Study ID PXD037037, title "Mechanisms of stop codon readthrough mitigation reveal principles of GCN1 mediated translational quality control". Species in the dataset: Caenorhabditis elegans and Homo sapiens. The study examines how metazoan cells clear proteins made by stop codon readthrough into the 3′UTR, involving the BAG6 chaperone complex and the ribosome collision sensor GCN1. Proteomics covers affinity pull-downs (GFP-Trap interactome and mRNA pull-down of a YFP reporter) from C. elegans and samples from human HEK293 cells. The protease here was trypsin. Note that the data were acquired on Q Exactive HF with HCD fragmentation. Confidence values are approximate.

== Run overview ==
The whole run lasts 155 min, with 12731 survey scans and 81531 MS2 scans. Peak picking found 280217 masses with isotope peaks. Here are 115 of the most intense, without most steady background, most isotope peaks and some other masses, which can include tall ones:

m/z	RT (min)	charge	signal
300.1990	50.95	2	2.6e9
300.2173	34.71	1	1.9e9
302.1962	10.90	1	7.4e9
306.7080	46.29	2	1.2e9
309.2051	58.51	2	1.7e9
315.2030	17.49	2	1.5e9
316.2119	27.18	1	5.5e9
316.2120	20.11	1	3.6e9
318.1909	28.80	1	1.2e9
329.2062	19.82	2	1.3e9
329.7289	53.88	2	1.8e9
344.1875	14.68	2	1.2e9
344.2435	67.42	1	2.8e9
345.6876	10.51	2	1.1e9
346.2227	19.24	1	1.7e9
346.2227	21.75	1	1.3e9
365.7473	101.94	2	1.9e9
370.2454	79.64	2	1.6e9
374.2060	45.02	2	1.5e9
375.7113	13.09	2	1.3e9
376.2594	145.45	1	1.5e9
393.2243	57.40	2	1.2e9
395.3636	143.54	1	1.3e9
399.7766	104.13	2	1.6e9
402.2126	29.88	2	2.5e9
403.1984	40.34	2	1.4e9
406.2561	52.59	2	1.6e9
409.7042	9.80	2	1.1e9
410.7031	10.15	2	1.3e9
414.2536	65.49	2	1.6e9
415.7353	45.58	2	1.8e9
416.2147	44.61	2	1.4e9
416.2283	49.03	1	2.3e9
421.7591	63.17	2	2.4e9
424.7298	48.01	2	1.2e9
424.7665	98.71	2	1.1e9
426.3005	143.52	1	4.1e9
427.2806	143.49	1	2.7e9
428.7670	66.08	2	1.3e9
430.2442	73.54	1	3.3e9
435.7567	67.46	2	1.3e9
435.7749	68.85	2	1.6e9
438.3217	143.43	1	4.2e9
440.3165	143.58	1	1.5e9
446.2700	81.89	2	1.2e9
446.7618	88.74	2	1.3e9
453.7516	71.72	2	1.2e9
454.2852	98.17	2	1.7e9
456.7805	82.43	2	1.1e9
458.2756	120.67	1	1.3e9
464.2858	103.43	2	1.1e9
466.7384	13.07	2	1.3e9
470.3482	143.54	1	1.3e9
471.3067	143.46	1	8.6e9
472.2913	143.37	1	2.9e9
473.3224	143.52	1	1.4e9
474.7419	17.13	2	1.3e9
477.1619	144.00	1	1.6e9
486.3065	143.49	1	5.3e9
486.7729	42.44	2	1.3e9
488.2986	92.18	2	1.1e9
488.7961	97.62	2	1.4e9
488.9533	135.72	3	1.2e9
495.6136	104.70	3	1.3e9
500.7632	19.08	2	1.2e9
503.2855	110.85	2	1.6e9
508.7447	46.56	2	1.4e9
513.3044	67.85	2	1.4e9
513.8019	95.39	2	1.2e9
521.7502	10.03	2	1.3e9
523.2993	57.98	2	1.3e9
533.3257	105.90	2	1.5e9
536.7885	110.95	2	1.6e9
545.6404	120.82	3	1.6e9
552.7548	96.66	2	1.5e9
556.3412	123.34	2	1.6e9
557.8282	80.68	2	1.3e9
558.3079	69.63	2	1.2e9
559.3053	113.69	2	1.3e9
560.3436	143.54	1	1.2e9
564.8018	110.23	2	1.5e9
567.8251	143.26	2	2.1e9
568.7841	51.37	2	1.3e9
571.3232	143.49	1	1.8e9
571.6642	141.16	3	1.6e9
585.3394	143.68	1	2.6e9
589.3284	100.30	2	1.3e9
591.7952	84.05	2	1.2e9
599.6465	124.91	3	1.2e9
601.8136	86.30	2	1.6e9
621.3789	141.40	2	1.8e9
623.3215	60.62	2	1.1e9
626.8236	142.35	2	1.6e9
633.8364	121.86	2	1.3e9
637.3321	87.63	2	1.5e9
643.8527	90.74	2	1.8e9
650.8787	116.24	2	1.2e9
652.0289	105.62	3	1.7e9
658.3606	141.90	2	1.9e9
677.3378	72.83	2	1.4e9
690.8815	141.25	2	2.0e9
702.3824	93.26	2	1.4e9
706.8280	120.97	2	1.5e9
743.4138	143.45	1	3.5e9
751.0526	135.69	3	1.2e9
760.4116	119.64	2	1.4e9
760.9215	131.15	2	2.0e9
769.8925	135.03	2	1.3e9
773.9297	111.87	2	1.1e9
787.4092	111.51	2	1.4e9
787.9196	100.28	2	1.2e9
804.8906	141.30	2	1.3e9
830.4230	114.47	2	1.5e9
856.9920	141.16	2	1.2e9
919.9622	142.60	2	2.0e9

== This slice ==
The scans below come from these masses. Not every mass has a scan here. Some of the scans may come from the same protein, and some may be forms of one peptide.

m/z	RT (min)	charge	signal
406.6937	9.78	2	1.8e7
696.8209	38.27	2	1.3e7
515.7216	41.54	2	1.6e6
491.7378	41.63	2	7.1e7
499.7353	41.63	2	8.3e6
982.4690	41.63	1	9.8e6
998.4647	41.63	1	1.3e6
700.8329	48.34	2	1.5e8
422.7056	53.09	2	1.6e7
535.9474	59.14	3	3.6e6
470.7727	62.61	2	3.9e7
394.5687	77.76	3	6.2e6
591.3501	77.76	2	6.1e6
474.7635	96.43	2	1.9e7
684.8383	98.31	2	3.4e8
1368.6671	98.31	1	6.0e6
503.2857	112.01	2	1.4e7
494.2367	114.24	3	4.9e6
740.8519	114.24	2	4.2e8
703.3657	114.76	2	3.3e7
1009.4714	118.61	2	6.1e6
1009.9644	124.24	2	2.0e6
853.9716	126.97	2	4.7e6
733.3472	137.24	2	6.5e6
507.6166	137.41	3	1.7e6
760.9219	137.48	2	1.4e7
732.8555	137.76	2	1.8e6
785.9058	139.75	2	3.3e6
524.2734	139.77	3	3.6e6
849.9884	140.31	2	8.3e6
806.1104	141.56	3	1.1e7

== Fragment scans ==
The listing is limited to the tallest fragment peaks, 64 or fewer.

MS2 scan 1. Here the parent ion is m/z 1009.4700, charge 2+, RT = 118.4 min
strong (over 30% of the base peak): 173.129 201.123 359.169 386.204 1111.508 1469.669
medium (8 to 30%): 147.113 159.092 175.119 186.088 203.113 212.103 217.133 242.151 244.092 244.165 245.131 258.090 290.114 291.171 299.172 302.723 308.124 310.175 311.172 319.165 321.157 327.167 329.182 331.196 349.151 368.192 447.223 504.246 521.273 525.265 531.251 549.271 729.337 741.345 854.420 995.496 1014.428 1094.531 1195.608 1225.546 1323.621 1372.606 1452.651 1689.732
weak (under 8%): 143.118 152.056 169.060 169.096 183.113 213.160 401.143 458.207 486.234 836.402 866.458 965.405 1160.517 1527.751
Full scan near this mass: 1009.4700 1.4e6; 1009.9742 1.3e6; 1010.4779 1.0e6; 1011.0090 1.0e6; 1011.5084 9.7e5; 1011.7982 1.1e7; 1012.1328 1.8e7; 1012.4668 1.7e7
Ranking:
#1 SLQGYPFNPC(cam)LSETNYK	99%
Source protein: Probable arginine kinase ZC434.8 (ZC434.8, Q27535)
Peak identities: y1 at 147.11, a2 at 173.13, b2-H2O at 183.11, internal-QG at 186.09, b2 at 201.12, internal-NP at 212.10, internal-LQ at 242.15, internal-PC(cam) at 258.09, internal-LQG at 299.17, y2 at 310.18, b3-H2O at 311.17, b3 at 329.18, internal-QGY at 349.15, internal-PFN at 359.17, b4-H2O at 368.19, b4 at 386.20, internal-PC(cam)LS at 458.21, a5 at 521.27, y4 at 525.27, b5-H2O at 531.25, b5 at 549.27, internal-PFNPC(cam)L at 729.34, y6 at 741.35, y7-H2O at 836.40, y7 at 854.42, y9 at 1111.51, y10 at 1225.55, y11 at 1372.61, y12-NH3 at 1452.65, y12 at 1469.67, y14 at 1689.73

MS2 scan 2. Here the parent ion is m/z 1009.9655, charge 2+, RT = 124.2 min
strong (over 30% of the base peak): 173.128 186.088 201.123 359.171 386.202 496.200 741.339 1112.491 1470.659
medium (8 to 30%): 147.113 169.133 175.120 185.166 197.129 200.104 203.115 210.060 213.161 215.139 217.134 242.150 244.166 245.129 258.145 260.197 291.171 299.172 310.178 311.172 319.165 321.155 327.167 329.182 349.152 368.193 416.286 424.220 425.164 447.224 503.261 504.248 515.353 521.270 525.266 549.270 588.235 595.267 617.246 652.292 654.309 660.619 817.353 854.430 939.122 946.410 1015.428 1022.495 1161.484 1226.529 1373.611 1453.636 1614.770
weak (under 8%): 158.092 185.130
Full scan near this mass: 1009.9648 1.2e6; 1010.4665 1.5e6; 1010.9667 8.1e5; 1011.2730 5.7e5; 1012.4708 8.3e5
Ranking: unassigned

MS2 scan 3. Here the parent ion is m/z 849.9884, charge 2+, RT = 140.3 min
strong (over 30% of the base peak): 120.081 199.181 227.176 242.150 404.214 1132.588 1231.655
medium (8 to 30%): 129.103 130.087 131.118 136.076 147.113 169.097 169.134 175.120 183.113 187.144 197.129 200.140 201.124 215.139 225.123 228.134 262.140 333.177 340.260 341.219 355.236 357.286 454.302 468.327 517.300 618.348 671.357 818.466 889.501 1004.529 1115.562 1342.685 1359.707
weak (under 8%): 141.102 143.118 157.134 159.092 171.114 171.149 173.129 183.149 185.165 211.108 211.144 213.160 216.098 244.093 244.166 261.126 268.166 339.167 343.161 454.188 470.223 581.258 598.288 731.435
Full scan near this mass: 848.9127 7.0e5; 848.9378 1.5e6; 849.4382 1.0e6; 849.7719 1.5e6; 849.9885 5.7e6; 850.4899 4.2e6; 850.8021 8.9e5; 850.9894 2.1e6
Ranking:
#1 LLLQVQDASLTIAADK	99%
Source protein: a variant or close relative of ADP/ATP translocase (ant-1.1, O45865)
Peak identities: y1-H2O at 129.10, y1-NH3 at 130.09, y1 at 147.11, internal-SL-CO at 173.13, internal-SL-H2O at 183.11, internal-LT-CO at 187.14, internal-LT-H2O at 197.13, a2 at 199.18, internal-QV-CO at 200.14, internal-SL at 201.12, internal-LT at 215.14, internal-QD-CO at 216.10, b2 at 227.18, internal-QV at 228.13, internal-LQ at 242.15, internal-QD at 244.09, y2 at 262.14, y3 at 333.18, b3 at 340.26, internal-LQV at 341.22, internal-VQD at 343.16, internal-LLQ at 355.24, y4 at 404.21, internal-LLQV at 454.30, y5 at 517.30, y6 at 618.35, y13-H2O++ at 671.36, y7 at 731.44, y8 at 818.47, y9 at 889.50, y10 at 1004.53, y11-NH3 at 1115.56, y11 at 1132.59, y12 at 1231.66, y13-NH3 at 1342.69, y13 at 1359.71

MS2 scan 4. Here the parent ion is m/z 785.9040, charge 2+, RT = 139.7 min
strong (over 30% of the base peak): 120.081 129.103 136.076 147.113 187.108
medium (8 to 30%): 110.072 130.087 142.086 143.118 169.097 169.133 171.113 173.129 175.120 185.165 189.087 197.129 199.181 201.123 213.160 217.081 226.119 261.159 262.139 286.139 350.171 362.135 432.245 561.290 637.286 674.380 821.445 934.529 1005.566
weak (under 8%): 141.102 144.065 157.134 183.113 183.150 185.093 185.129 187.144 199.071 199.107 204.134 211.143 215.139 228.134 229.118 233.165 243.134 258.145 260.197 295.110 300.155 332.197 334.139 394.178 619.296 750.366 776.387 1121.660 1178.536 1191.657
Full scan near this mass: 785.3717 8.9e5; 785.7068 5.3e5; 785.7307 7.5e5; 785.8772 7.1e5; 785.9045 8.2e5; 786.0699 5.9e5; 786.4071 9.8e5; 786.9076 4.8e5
Ranking:
#1 DTYK(cm)AIFLEGLDK	75%
Source protein: ADP/ATP translocase (ant-1.1, O45865), if the peptide is right
Peak identities: imm F at 120.08, y1-H2O at 129.10, y1-NH3 at 130.09, imm Y at 136.08, internal-GL-CO at 143.12, y1 at 147.11, internal-AI-CO at 157.13, internal-GL at 171.11, internal-AI at 185.13, a2 at 189.09, b2-H2O at 199.07, internal-LD-CO at 201.12, internal-LE-CO at 215.14, b2 at 217.08, internal-LD at 229.12, internal-IF-CO at 233.17, internal-LE at 243.13, internal-K(cm)A at 258.15, internal-IF at 261.16, y2 at 262.14, internal-GLD at 286.14, internal-LEG at 300.16, internal-AIF at 332.20, internal-YK(cm) at 350.17, b3-H2O at 362.14, y4 at 432.25, y5 at 561.29, b5 at 637.29, y6 at 674.38, b6 at 750.37, y7 at 821.45, y8 at 934.53, y9 at 1005.57, y10 at 1191.66

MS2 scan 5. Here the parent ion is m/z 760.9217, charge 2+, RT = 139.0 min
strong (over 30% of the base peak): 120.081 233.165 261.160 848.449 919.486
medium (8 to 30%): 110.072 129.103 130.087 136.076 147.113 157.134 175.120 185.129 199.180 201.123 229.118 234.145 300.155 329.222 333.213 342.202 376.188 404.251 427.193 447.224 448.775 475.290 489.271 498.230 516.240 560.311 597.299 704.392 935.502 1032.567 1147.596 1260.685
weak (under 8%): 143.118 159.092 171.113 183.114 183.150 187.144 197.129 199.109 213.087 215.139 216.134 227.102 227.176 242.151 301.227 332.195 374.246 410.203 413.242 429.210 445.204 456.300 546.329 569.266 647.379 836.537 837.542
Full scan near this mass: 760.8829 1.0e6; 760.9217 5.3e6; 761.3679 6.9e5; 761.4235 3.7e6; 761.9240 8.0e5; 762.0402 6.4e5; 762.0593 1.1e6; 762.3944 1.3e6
Ranking:
#1 FLIDLASGGTAAAVSK	99%
Source protein: ADP/ATP translocase (ant-1.1, O45865)
Peak identities: imm F at 120.08, y1-H2O at 129.10, y1-NH3 at 130.09, internal-AV-CO at 143.12, y1 at 147.11, internal-LA-CO at 157.13, internal-AV at 171.11, internal-LA at 185.13, internal-LI-CO at 199.18, internal-ID-CO at 201.12, y2-H2O at 216.13, internal-LI at 227.18, internal-ID at 229.12, a2 at 233.17, y2 at 234.15, internal-AAV at 242.15, b2 at 261.16, internal-DLA at 300.16, y3 at 333.21, internal-LID at 342.20, b3 at 374.25, y4 at 404.25, internal-IDLA at 413.24, y5 at 475.29, b4 at 489.27, y6 at 546.33, y7 at 647.38, y8 at 704.39, y10 at 848.45, y11 at 919.49, y12 at 1032.57, y13 at 1147.60, y14 at 1260.69

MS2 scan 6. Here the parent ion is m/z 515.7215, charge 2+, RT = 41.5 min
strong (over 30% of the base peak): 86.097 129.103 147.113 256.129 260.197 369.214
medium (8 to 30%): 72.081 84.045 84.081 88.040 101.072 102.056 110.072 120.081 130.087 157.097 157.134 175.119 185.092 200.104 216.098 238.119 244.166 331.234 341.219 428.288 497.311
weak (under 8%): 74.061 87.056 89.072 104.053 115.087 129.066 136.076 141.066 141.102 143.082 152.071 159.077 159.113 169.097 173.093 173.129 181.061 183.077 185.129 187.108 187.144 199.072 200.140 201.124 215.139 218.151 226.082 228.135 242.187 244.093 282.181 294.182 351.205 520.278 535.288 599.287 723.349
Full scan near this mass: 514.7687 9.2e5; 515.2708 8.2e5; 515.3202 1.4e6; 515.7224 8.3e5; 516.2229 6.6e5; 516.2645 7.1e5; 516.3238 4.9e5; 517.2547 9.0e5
Ranking:
#1 NEGMSAM(ox)FK	80%
#2 NEGM(ox)SAMFK	5%
Positional isomers that this scan does not fully resolve.
Source protein: ADP/ATP translocase (ant-1.1, O45865)
Peak identities (top candidate): imm E-H2O at 84.05, imm K-NH3 at 84.08, a1 at 87.06, imm E at 102.06, imm M at 104.05, imm F at 120.08, y1-H2O at 129.10, y1-NH3 at 130.09, y1 at 147.11, a2 at 216.10, b2-H2O at 226.08, b2 at 244.09, y2 at 294.18, y5-CH4SO at 535.29, y5 at 599.29, y7-CH4SO at 723.35

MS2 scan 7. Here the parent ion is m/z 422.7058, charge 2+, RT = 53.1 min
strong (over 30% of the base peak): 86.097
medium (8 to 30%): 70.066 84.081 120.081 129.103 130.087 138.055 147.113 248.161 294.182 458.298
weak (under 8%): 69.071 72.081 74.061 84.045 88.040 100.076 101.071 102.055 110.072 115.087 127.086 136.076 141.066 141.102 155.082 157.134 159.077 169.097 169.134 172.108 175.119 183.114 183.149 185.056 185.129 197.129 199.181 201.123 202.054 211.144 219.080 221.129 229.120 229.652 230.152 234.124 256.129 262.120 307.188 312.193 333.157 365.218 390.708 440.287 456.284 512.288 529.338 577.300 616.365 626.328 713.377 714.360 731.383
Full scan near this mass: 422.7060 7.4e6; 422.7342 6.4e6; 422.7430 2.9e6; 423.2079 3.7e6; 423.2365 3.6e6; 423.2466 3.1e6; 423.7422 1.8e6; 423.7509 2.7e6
Ranking:
#1 AM(ox)NFAFK	99%
Source protein: ADP/ATP translocase (ant-1.1, O45865)
Peak identities: imm K-NH3 at 84.08, imm F at 120.08, y1-H2O at 129.10, y1-NH3 at 130.09, y1 at 147.11, b2-CH4SO at 155.08, b2 at 219.08, y2 at 294.18, y3 at 365.22, precursor-CH4SO++ at 390.71, y4 at 512.29, y5 at 626.33

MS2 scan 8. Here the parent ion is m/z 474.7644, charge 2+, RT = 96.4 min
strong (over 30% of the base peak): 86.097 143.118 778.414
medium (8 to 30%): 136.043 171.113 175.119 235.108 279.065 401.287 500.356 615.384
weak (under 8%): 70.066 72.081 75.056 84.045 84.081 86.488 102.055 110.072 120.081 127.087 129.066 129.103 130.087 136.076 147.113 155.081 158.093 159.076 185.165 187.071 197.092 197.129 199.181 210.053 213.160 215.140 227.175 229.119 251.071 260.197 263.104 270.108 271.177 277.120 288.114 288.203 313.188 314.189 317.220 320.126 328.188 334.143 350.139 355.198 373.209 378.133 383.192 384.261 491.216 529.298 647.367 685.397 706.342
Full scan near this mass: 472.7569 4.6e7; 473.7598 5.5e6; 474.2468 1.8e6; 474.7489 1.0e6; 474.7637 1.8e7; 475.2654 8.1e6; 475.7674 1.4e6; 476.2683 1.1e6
Ranking:
#1 GIM(diox)DVLIR	90%
Source protein: ADP/ATP translocase (ant-1.1, O45865)
Peak identities: imm V at 72.08, imm L/I at 86.10, a2 at 143.12, y1-NH3 at 158.09, b2 at 171.11, y1 at 175.12, internal-VL-CO at 185.17, internal-LI-CO at 199.18, internal-VL at 213.16, internal-LI at 227.18, internal-M(diox)D-CO at 251.07, y2-NH3 at 271.18, internal-IM(diox) at 277.12, internal-M(diox)D at 279.07, y2 at 288.20, internal-DVL at 328.19, b3 at 334.14, internal-M(diox)DV at 378.13, y3-NH3 at 384.26, y3 at 401.29, internal-IM(diox)DV at 491.22, y4 at 500.36, y5 at 615.38, y6 at 778.41

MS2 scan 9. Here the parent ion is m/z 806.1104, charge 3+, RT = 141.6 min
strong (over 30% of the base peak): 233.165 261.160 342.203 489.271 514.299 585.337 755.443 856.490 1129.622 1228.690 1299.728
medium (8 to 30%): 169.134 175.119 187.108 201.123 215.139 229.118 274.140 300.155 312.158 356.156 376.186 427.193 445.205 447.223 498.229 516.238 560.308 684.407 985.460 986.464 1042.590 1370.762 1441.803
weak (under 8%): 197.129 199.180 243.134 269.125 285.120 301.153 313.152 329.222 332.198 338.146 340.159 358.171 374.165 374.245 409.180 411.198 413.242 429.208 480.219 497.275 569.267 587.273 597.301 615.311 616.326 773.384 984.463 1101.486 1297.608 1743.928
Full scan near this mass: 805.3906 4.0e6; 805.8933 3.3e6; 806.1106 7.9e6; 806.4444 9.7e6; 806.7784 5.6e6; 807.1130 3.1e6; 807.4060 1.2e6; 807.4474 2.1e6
Against scan 5, the neutral mass is about 895.48 Da heavier. The peaks in common include scan 5's b2, b3 and b4. Moved by the same mass: scan 5's y1 to 1042.59 (y9 here), y2 to 1129.62 (y10 here), y3 to 1228.69 (y11 here), y4 to 1299.73 (y12 here), y5 to 1370.76 (y13 here).
Ranking:
#1 FLIDLASGGTAAAVSK(cm)TAVAPIER	75%
Source protein: ADP/ATP translocase (ant-1.1, O45865), if the peptide is right
Peak identities: y1 at 175.12, internal-VS at 187.11, internal-ID-CO at 201.12, internal-IE-CO at 215.14, internal-ID at 229.12, a2 at 233.17, internal-IE at 243.13, b2 at 261.16, internal-SK(cm) at 274.14, internal-DLA at 300.16, internal-GTAA at 301.15, internal-LID at 342.20, b3 at 374.25, internal-IDLA at 413.24, b4 at 489.27, y4-NH3 at 497.28, y4 at 514.30, y5 at 585.34, y6 at 684.41, y7 at 755.44, y8 at 856.49, y9 at 1042.59, y10 at 1129.62, y11 at 1228.69, y12 at 1299.73, y13 at 1370.76, y14 at 1441.80, y18 at 1743.93

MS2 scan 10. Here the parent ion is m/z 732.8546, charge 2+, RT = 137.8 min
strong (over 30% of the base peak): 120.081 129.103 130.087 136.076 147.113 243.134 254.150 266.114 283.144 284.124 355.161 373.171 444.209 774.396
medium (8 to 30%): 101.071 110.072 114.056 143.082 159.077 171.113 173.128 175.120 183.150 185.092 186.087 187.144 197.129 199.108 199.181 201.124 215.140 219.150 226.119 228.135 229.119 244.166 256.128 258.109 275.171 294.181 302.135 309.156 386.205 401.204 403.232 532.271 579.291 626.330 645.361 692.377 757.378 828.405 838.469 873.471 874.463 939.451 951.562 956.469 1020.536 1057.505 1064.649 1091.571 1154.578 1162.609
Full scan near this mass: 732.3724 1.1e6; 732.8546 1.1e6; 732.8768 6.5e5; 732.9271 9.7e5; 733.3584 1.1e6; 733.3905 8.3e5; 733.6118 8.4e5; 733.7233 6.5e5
Against scan 7, this peptide measures about 620.30 Da heavier. The peaks in common include that scan's y1, y2 and y5.
Ranking:
#1 YFPTQAMNFAFK	99%
Source protein: ADP/ATP translocase (ant-1.1, O45865)
Peak identities: imm Q at 101.07, imm F at 120.08, y1-H2O at 129.10, y1-NH3 at 130.09, imm Y at 136.08, y1 at 147.11, a2 at 283.14, y2 at 294.18, y5 at 626.33, y6 at 757.38, y7 at 828.41, y8-NH3 at 939.45, y8 at 956.47, y9 at 1057.51, y10 at 1154.58

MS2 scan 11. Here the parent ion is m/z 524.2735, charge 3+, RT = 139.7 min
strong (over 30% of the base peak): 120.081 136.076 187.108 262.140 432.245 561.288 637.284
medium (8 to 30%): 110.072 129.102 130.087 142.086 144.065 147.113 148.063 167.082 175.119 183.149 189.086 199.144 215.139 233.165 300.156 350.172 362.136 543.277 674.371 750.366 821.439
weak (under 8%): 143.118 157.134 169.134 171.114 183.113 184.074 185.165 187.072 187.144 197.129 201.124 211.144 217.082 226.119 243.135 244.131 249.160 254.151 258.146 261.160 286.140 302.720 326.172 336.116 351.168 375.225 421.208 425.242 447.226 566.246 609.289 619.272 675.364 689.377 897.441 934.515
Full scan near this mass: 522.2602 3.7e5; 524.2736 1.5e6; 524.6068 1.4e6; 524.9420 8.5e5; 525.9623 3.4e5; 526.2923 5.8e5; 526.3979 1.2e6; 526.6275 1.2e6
Ranking:
#1 DTYK(cm)AIFLEGLDK	75%
Source protein: ADP/ATP translocase (ant-1.1, O45865), if the peptide is right
Peak identities: imm F at 120.08, y1-H2O at 129.10, y1-NH3 at 130.09, imm Y at 136.08, internal-GL-CO at 143.12, y1 at 147.11, internal-GL at 171.11, internal-EG at 187.07, a2 at 189.09, internal-LE-CO at 215.14, b2 at 217.08, internal-IF-CO at 233.17, internal-LE at 243.14, y2-H2O at 244.13, internal-K(cm)A at 258.15, internal-IF at 261.16, y2 at 262.14, internal-GLD at 286.14, internal-LEG at 300.16, internal-YK(cm) at 350.17, b3-H2O at 362.14, y3 at 375.23, internal-YK(cm)A at 421.21, y4 at 432.25, internal-FLEG at 447.23, y5-H2O at 543.28, y5 at 561.29, b4 at 566.25, a5 at 609.29, b5-H2O at 619.27, b5 at 637.28, y6 at 674.37, b6 at 750.37, y7 at 821.44, b7 at 897.44

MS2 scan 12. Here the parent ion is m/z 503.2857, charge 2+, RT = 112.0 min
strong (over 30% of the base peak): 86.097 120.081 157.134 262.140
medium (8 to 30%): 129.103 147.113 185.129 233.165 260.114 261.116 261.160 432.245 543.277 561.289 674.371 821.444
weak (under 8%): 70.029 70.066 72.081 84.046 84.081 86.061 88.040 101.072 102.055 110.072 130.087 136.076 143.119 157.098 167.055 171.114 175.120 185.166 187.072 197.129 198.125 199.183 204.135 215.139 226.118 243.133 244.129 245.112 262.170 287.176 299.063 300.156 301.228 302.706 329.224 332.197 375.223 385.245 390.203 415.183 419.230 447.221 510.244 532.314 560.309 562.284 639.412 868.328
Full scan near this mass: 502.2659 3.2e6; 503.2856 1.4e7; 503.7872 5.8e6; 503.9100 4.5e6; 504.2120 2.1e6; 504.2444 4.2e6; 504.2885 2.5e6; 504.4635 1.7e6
Ranking:
#1 AIFLEGLDK	99%
Source protein: ADP/ATP translocase (ant-1.1, O45865)
Peak identities: imm E-H2O at 84.05, imm K-NH3 at 84.08, imm L/I at 86.10, imm D at 88.04, imm E at 102.06, imm F at 120.08, y1-H2O at 129.10, y1-NH3 at 130.09, internal-GL-CO at 143.12, y1 at 147.11, a2 at 157.13, internal-GL at 171.11, b2 at 185.13, internal-EG at 187.07, internal-LE-CO at 215.14, internal-IF-CO at 233.17, internal-LE at 243.13, y2-H2O at 244.13, y2-NH3 at 245.11, internal-IF at 261.16, y2 at 262.14, internal-LEG at 300.16, b3 at 332.20, y3 at 375.22, internal-FLE at 390.20, internal-EGLD at 415.18, y4 at 432.25, internal-FLEG at 447.22, y5-H2O at 543.28, y5 at 561.29, y6 at 674.37, y7 at 821.44

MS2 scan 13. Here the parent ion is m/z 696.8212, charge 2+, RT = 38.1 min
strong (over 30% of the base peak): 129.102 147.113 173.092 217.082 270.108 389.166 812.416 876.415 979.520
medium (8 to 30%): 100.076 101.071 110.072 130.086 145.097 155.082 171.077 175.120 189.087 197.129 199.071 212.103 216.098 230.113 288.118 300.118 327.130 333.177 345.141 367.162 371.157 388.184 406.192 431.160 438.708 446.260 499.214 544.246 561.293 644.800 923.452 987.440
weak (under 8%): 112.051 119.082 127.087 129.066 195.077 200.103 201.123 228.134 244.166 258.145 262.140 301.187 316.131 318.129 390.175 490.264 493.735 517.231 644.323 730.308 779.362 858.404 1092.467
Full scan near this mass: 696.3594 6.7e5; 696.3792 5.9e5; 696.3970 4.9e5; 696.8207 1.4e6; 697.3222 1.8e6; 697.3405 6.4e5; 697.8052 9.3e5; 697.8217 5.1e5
Ranking:
#1 ATDTQPAM(ox)DLGEK	99%
Source protein: Probable arginine kinase ZC434.8 (ZC434.8, Q27535)
Peak identities: imm Q at 101.07, y1-H2O at 129.10, y1-NH3 at 130.09, a2 at 145.10, y1 at 147.11, b2-H2O at 155.08, b2 at 173.09, internal-TD-CO at 189.09, internal-TD-H2O at 199.07, internal-TQ-H2O at 212.10, internal-TD at 217.08, internal-TQ at 230.11, y2-H2O at 258.15, b3-H2O at 270.11, b3 at 288.12, internal-TDT-H2O at 300.12, internal-PAM(ox) at 316.13, internal-TDT at 318.13, internal-DTQ-H2O at 327.13, y3 at 333.18, internal-DTQ at 345.14, b4-H2O at 371.16, b4 at 389.17, internal-PAM(ox)D at 431.16, y8++ at 438.71, y4 at 446.26, y9-H2O++ at 493.74, b5-H2O at 499.21, b5 at 517.23, internal-PAM(ox)DL at 544.25, y5 at 561.29, y6-CH4SO at 644.32, y7 at 779.36, y8-CH4SO at 812.42, y8-H2O at 858.40, y8 at 876.42, y9-NH3 at 987.44

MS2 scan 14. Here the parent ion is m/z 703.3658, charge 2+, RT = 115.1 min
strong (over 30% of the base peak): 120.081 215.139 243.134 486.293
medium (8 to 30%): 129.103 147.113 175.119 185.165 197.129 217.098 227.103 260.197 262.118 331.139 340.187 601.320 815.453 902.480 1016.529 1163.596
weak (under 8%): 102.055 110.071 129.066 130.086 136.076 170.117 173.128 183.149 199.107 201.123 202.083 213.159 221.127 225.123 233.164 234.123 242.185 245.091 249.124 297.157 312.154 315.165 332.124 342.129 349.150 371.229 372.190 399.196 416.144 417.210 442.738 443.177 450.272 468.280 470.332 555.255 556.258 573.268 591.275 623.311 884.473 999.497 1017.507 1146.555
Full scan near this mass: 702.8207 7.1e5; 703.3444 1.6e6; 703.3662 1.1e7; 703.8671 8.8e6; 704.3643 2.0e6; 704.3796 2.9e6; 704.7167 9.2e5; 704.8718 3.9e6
Ranking:
#1 EIFNSITDPELK	99%
Source protein: Probable arginine kinase ZC434.8 (ZC434.8, Q27535)
Peak identities: a1 at 102.06, imm F at 120.08, y1-H2O at 129.10, y1-NH3 at 130.09, y1 at 147.11, internal-SI-CO at 173.13, internal-PE-CO at 199.11, internal-SI at 201.12, internal-NS at 202.08, a2 at 215.14, b2-H2O at 225.12, internal-PE at 227.10, internal-FN-CO at 234.12, y2-H2O at 242.19, b2 at 243.13, y2 at 260.20, internal-FN at 262.12, internal-NSI-H2O at 297.16, internal-NSI at 315.17, internal-FNS-H2O at 331.14, internal-PEL at 340.19, internal-DPE at 342.13, internal-FNS at 349.15, y3-H2O at 371.23, b3-H2O at 372.19, y8-H2O++ at 442.74, internal-TDPE at 443.18, y4-H2O at 468.28, y4 at 486.29, b5-H2O at 573.27, b5 at 591.28, y5 at 601.32, y7 at 815.45, y8-H2O at 884.47, y8 at 902.48, y9 at 1016.53, y10 at 1163.60

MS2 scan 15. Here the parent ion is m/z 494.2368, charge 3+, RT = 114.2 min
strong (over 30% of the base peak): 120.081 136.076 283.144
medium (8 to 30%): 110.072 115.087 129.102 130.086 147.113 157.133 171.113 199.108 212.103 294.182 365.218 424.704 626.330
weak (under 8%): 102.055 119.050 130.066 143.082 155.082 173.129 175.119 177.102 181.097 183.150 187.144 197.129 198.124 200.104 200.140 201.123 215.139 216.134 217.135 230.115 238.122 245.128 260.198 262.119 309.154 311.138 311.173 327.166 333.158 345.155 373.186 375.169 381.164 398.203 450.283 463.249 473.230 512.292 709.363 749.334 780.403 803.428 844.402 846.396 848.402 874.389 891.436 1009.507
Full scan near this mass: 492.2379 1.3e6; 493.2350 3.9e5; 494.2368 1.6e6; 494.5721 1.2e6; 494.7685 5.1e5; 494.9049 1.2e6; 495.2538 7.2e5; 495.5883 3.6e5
Relative to scan 10, this peptide measures about 15.99 Da heavier. Recurring here: that scan's y1, y2 and y5. Moved by the same mass: scan 10's y7 to 844.40.
Ranking:
#1 YFPTQAM(ox)NFAFK	99%
Source protein: ADP/ATP translocase (ant-1.1, O45865)
Peak identities: imm F at 120.08, y1-H2O at 129.10, y1-NH3 at 130.09, imm Y at 136.08, y1 at 147.11, internal-PT-CO at 171.11, internal-PT-H2O at 181.10, internal-PT at 199.11, internal-QA at 200.10, internal-TQ-H2O at 212.10, internal-FP-CO at 217.14, internal-TQ at 230.12, internal-FP at 245.13, internal-NF at 262.12, a2 at 283.14, y2 at 294.18, internal-PTQ-H2O at 309.15, b2 at 311.14, internal-PTQ at 327.17, internal-NFA at 333.16, y3 at 365.22, internal-PTQA at 398.20, y4 at 512.29, y5 at 626.33, y6-CH4SO at 709.36, y7-CH4SO at 780.40, y7 at 844.40, y9-CH4SO at 1009.51

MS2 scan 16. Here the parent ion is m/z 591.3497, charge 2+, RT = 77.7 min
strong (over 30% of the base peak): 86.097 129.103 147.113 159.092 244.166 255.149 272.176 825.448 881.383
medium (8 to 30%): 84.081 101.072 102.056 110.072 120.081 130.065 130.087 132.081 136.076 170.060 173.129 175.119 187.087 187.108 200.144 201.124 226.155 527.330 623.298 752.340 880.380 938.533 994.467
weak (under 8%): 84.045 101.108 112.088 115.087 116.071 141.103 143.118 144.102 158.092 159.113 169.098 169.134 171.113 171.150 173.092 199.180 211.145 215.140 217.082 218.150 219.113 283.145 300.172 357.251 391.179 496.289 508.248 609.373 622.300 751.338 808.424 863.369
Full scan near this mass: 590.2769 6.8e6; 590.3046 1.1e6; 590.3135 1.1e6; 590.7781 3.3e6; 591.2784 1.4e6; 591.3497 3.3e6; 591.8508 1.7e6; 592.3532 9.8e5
Ranking:
#1 RPELITDIPK	99%
Source protein: Mitochondrial inner membrane protease subunit 2 (immp-2, Q9N371)
Peak identities: imm E-H2O at 84.05, imm K-NH3 at 84.08, imm L/I at 86.10, imm K at 101.11, imm E at 102.06, imm R-NH3 at 112.09, y1-H2O at 129.10, y1-NH3 at 130.09, y1 at 147.11, y2-H2O at 226.16, y2 at 244.17, y3 at 357.25, b4 at 496.29, b5 at 609.37, b7-NH3 at 808.42, b7 at 825.45, b8 at 938.53

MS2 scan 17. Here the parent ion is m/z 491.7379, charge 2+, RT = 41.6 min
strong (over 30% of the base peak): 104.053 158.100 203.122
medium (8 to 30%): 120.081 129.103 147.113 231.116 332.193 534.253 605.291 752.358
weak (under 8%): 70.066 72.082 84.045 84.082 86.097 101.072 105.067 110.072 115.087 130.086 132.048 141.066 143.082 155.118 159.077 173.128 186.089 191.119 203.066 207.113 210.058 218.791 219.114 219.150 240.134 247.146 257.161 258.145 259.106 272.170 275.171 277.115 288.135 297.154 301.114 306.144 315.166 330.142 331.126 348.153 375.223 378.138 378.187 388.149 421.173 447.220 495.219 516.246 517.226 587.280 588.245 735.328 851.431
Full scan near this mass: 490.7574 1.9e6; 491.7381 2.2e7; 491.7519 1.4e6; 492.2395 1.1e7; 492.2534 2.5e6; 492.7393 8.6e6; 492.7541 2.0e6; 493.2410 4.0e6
Ranking:
#1 MVFASDGQK	99%
Source protein: ADP/ATP translocase (ant-1.1, O45865)
Peak identities: imm V at 72.08, imm Q-NH3 at 84.05, imm K-NH3 at 84.08, imm Q at 101.07, imm M at 104.05, imm F at 120.08, y1-H2O at 129.10, y1-NH3 at 130.09, internal-AS-H2O at 141.07, y1 at 147.11, internal-AS at 159.08, internal-GQ at 186.09, internal-FA-CO at 191.12, internal-SD at 203.07, a2 at 203.12, internal-FA at 219.11, internal-VF-CO at 219.15, b2 at 231.12, internal-VF at 247.15, y2-H2O at 257.16, y2-NH3 at 258.15, y2 at 275.17, internal-FAS-H2O at 288.14, internal-DGQ at 301.11, internal-FAS at 306.14, y3-NH3 at 315.17, internal-ASDG at 331.13, y3 at 332.19, b3 at 378.19, internal-SDGQ at 388.15, internal-FASD at 421.17, y4 at 447.22, y5-H2O at 516.25, y5-NH3 at 517.23, y5 at 534.25, y6-H2O at 587.28, y6 at 605.29, y7-NH3 at 735.33, y7 at 752.36, y8 at 851.43

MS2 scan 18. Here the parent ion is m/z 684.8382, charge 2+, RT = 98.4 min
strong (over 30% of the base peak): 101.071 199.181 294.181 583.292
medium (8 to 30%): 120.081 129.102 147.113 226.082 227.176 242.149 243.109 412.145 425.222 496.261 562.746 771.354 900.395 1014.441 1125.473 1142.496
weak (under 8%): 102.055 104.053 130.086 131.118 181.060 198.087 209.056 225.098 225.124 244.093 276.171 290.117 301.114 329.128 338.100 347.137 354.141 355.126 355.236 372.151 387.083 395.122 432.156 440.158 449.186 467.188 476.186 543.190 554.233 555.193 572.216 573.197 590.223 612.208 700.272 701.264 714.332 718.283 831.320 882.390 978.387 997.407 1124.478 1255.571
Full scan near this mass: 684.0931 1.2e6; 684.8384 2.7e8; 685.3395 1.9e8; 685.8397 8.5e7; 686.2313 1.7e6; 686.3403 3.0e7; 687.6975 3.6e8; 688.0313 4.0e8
Ranking:
#1 IIQNEGMSAMFK	99%
Source protein: ADP/ATP translocase (ant-1.1, O45865)
Peak identities: imm Q at 101.07, imm E at 102.06, imm M at 104.05, imm F at 120.08, y1-H2O at 129.10, y1-NH3 at 130.09, y1 at 147.11, a2 at 199.18, internal-NE-H2O at 226.08, b2 at 227.18, internal-IQ at 242.15, internal-QN at 243.11, internal-NE at 244.09, y2-H2O at 276.17, internal-MSA at 290.12, y2 at 294.18, internal-NEG at 301.11, internal-GMSA at 347.14, internal-QNE-H2O at 354.14, b3 at 355.24, internal-QNE at 372.15, y3 at 425.22, internal-NEGM at 432.16, y4 at 496.26, y10-H2O++ at 562.75, y5 at 583.29, y6 at 714.33, y7 at 771.35, y8-H2O at 882.39, y8 at 900.40, y9-NH3 at 997.41, y9 at 1014.44, y10-H2O at 1124.48, y10-NH3 at 1125.47, y10 at 1142.50, y11 at 1255.57

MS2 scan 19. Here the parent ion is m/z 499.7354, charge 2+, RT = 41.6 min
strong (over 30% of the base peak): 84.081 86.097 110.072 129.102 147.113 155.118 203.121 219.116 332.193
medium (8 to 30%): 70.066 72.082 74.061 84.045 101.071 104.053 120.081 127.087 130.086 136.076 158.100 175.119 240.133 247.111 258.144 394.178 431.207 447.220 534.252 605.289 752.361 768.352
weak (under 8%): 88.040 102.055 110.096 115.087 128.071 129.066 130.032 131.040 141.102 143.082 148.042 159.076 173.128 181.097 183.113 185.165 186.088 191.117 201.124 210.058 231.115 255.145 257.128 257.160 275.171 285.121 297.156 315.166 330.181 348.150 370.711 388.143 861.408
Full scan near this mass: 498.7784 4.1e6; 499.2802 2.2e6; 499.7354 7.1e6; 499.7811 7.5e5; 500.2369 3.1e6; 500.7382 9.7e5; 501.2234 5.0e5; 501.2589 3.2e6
Relative to scan 17, this peptide measures about 16.00 Da heavier. Recurring here: scan 17's y1, y2, y3, y4, y5, y6 and y7. Shifted by that mass: scan 17's b2 to 247.11, b3 to 394.18.
Ranking:
#1 M(ox)VFASDGQK	99%
Source protein: ADP/ATP translocase (ant-1.1, O45865)
Peak identities: imm V at 72.08, imm Q-NH3 at 84.05, imm K-NH3 at 84.08, imm D at 88.04, imm Q at 101.07, imm M at 104.05, imm F at 120.08, y1-H2O at 129.10, y1-NH3 at 130.09, y1 at 147.11, internal-AS at 159.08, b2-CH4SO at 183.11, internal-GQ at 186.09, a2 at 219.12, b2 at 247.11, y2-H2O at 257.16, y2-NH3 at 258.14, y2 at 275.17, y3-NH3 at 315.17, b3-CH4SO at 330.18, y3 at 332.19, b3 at 394.18, y4 at 447.22, y5 at 534.25, y6 at 605.29, y7 at 752.36

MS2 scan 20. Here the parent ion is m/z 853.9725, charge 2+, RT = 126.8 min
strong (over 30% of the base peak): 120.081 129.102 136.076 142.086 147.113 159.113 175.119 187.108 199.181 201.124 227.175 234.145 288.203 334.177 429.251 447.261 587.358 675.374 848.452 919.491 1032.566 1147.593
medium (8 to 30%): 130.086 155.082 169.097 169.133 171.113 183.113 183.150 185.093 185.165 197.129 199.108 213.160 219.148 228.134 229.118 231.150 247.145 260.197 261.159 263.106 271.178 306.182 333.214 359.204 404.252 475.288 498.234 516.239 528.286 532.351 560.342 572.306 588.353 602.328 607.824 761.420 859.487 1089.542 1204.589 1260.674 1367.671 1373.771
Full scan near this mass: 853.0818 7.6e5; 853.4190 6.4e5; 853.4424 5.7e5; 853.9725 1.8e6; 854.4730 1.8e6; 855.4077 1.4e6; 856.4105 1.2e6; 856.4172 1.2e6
Relative to scan 5, this peptide measures about 186.10 Da heavier. Shared peaks include that scan's y3, y4, y5, y10, y11, y12, y13 and y14. Shifted by that mass: that scan's b2 to 447.26 (b3 here), b3 to 560.34 (b4 here), b4 to 675.37 (b5 here).
Ranking:
#1 K(cm)FLIDLASGGTAAAVSK	75%
Source protein: ADP/ATP translocase (ant-1.1, O45865), if the peptide is right
Peak identities: imm F at 120.08, y1-H2O at 129.10, y1-NH3 at 130.09, y1 at 147.11, a1 at 159.11, internal-VS-H2O at 169.10, internal-AV at 171.11, internal-VS at 187.11, internal-LI-CO at 199.18, internal-ID-CO at 201.12, internal-LI at 227.18, internal-ID at 229.12, y2 at 234.15, internal-FL at 261.16, a2 at 306.18, y3 at 333.21, b2 at 334.18, y4 at 404.25, b3-H2O at 429.25, b3 at 447.26, y5 at 475.29, a4 at 532.35, b4 at 560.34, b11-H2O++ at 572.31, b12-H2O++ at 607.82, b5 at 675.37, y9 at 761.42, y10 at 848.45, b7 at 859.49, y11 at 919.49, y12 at 1032.57, y13 at 1147.59, y14 at 1260.67, y15 at 1373.77

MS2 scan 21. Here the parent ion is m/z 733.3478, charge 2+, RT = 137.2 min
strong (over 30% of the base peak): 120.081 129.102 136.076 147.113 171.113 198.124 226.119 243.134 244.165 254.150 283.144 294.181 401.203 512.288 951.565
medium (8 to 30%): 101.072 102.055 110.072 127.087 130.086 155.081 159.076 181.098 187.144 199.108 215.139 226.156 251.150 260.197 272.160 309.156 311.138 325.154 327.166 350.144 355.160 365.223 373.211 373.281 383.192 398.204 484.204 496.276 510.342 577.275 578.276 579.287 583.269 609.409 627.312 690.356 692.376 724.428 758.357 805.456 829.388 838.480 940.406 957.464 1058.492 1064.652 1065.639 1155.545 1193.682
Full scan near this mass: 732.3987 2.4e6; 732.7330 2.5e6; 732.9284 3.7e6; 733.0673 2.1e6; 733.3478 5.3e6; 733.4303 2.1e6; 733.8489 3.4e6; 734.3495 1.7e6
Compared with scan 10, the neutral mass is about 0.99 Da heavier. The peaks in common include that scan's y1 and y2. Moved by the same mass: that scan's y5 to 627.31, y6 to 758.36, y7 to 829.39, y8 to 957.46, y9 to 1058.49.
Ranking:
#1 YFPTQAMN(deam)FAFK	99%
Source protein: ADP/ATP translocase (ant-1.1, O45865)
Peak identities: imm Q at 101.07, imm F at 120.08, y1-H2O at 129.10, y1-NH3 at 130.09, imm Y at 136.08, y1 at 147.11, a2 at 283.14, y2 at 294.18, internal-PTQ-H2O at 309.16, b2 at 311.14, internal-PTQ at 327.17, y3 at 365.22, internal-PTQA at 398.20, y4 at 512.29, y10++ at 578.28, y5 at 627.31, y6 at 758.36, y7 at 829.39, y8-NH3 at 940.41, y8 at 957.46, y9 at 1058.49, y10 at 1155.55

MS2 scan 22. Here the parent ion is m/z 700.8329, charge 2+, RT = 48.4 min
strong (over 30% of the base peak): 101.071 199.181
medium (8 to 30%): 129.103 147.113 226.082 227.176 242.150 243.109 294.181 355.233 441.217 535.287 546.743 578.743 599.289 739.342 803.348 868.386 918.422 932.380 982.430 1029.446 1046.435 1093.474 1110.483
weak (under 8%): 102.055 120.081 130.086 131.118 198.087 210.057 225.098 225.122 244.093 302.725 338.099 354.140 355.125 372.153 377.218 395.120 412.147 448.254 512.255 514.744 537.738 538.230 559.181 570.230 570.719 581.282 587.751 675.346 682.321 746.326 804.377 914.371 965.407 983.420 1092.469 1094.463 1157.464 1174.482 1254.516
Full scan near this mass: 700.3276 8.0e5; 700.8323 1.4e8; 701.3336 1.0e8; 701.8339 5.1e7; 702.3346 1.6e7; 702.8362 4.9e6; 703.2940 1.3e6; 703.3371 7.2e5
Compared with scan 18, this peptide measures about 31.99 Da heavier. The peaks in common include that scan's b2, b3, y1 and y2. Moved by the same mass: scan 18's y6 to 746.33, y7 to 803.35, y8 to 932.38, y9 to 1046.44, y10 to 1174.48.
Ranking:
#1 IIQNEGM(ox)SAM(ox)FK	99%
Source protein: ADP/ATP translocase (ant-1.1, O45865)
Peak identities: imm Q at 101.07, imm E at 102.06, imm F at 120.08, y1-H2O at 129.10, y1-NH3 at 130.09, y1 at 147.11, a2 at 199.18, internal-NE-H2O at 226.08, b2 at 227.18, internal-IQ at 242.15, internal-QN at 243.11, internal-NE at 244.09, y2 at 294.18, internal-QNE-H2O at 354.14, b3 at 355.23, internal-QNE at 372.15, y3-CH4SO at 377.22, y3 at 441.22, y4-CH4SO at 448.25, y4 at 512.26, y5-CH4SO at 535.29, y10-H2O++ at 578.74, b5-NH3 at 581.28, y10++ at 587.75, y5 at 599.29, y6-CH4SO at 682.32, y7-CH4SO at 739.34, y6 at 746.33, y7 at 803.35, y8-CH4SO at 868.39, y8-H2O at 914.37, y8 at 932.38, y9-CH4SO at 982.43, y9 at 1046.44, y10-NH3 at 1157.46, y10 at 1174.48

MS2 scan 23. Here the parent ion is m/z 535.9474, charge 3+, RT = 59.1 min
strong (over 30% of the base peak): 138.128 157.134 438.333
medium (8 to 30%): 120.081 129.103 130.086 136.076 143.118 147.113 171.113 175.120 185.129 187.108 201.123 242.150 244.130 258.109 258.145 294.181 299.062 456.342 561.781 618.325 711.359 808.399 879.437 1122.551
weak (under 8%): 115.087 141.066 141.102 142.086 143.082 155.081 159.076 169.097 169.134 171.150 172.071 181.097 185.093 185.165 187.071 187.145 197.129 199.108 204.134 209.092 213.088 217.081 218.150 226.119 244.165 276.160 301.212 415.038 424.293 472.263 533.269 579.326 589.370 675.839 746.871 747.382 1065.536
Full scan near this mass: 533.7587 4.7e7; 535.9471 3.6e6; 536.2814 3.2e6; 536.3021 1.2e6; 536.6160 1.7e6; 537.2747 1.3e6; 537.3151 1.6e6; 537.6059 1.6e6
Ranking:
#1 LAADIGK(cm)ANDREFK	75%
Source protein: ADP/ATP translocase (ant-1.1, O45865), if the peptide is right
Peak identities: imm F at 120.08, y1-H2O at 129.10, y1-NH3 at 130.09, y1 at 147.11, a2 at 157.13, b2 at 185.13, internal-AAD at 258.11, y2 at 294.18, y8++ at 533.27, y9++ at 561.78, y4 at 579.33, y10++ at 618.33, y11++ at 675.84, y12++ at 711.36, y13++ at 746.87, y6 at 808.40, y7 at 879.44, y8 at 1065.54, y9 at 1122.55

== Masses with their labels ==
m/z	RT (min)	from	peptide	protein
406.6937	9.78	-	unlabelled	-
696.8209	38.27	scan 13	ATDTQPAM(ox)DLGEK	ZC434.8
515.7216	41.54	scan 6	NEGMSAM(ox)FK (site uncertain)	ant-1.1
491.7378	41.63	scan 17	MVFASDGQK	ant-1.1
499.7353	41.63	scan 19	M(ox)VFASDGQK	ant-1.1
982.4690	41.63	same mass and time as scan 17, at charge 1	MVFASDGQK	ant-1.1
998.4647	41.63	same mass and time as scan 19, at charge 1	M(ox)VFASDGQK	ant-1.1
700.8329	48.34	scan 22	IIQNEGM(ox)SAM(ox)FK	ant-1.1
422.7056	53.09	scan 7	AM(ox)NFAFK	ant-1.1
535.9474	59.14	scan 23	LAADIGK(cm)ANDREFK (uncertain)	ant-1.1, if the peptide is right
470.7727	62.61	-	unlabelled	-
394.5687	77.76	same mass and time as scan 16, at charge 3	RPELITDIPK	immp-2
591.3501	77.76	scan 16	RPELITDIPK	immp-2
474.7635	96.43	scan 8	GIM(diox)DVLIR	ant-1.1
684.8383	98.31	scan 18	IIQNEGMSAMFK	ant-1.1
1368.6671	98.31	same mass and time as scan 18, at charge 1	IIQNEGMSAMFK	ant-1.1
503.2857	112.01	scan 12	AIFLEGLDK	ant-1.1
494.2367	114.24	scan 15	YFPTQAM(ox)NFAFK	ant-1.1
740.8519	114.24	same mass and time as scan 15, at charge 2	YFPTQAM(ox)NFAFK	ant-1.1
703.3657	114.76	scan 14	EIFNSITDPELK	ZC434.8
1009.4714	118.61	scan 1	SLQGYPFNPC(cam)LSETNYK	ZC434.8
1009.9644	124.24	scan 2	unlabelled	-
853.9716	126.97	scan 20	K(cm)FLIDLASGGTAAAVSK (uncertain)	ant-1.1, if the peptide is right
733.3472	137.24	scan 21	YFPTQAMN(deam)FAFK	ant-1.1
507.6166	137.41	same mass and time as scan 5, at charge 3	FLIDLASGGTAAAVSK	ant-1.1
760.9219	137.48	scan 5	FLIDLASGGTAAAVSK	ant-1.1
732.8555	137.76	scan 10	YFPTQAMNFAFK	ant-1.1
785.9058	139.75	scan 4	DTYK(cm)AIFLEGLDK (uncertain)	ant-1.1, if the peptide is right
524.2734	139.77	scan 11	DTYK(cm)AIFLEGLDK (uncertain)	ant-1.1, if the peptide is right
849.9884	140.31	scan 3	LLLQVQDASLTIAADK	a variant or close relative of ant-1.1
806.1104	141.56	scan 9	FLIDLASGGTAAAVSK(cm)TAVAPIER (uncertain)	ant-1.1, if the peptide is right

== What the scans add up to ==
- Scans 1, 13 and 14: 3 peptides of Probable arginine kinase ZC434.8 (ZC434.8, Q27535). These scans cover residues 96-108, 133-149 and 157-168 of its 360 residues.
- Scans 3, 5, 6, 7, 8, 10, 12, 15, 17, 18, 19, 21 and 22: 9 peptides of ADP/ATP translocase (ant-1.1, O45865) or of its close relatives. Scans 4, 9, 11, 20 and 23 may belong here too.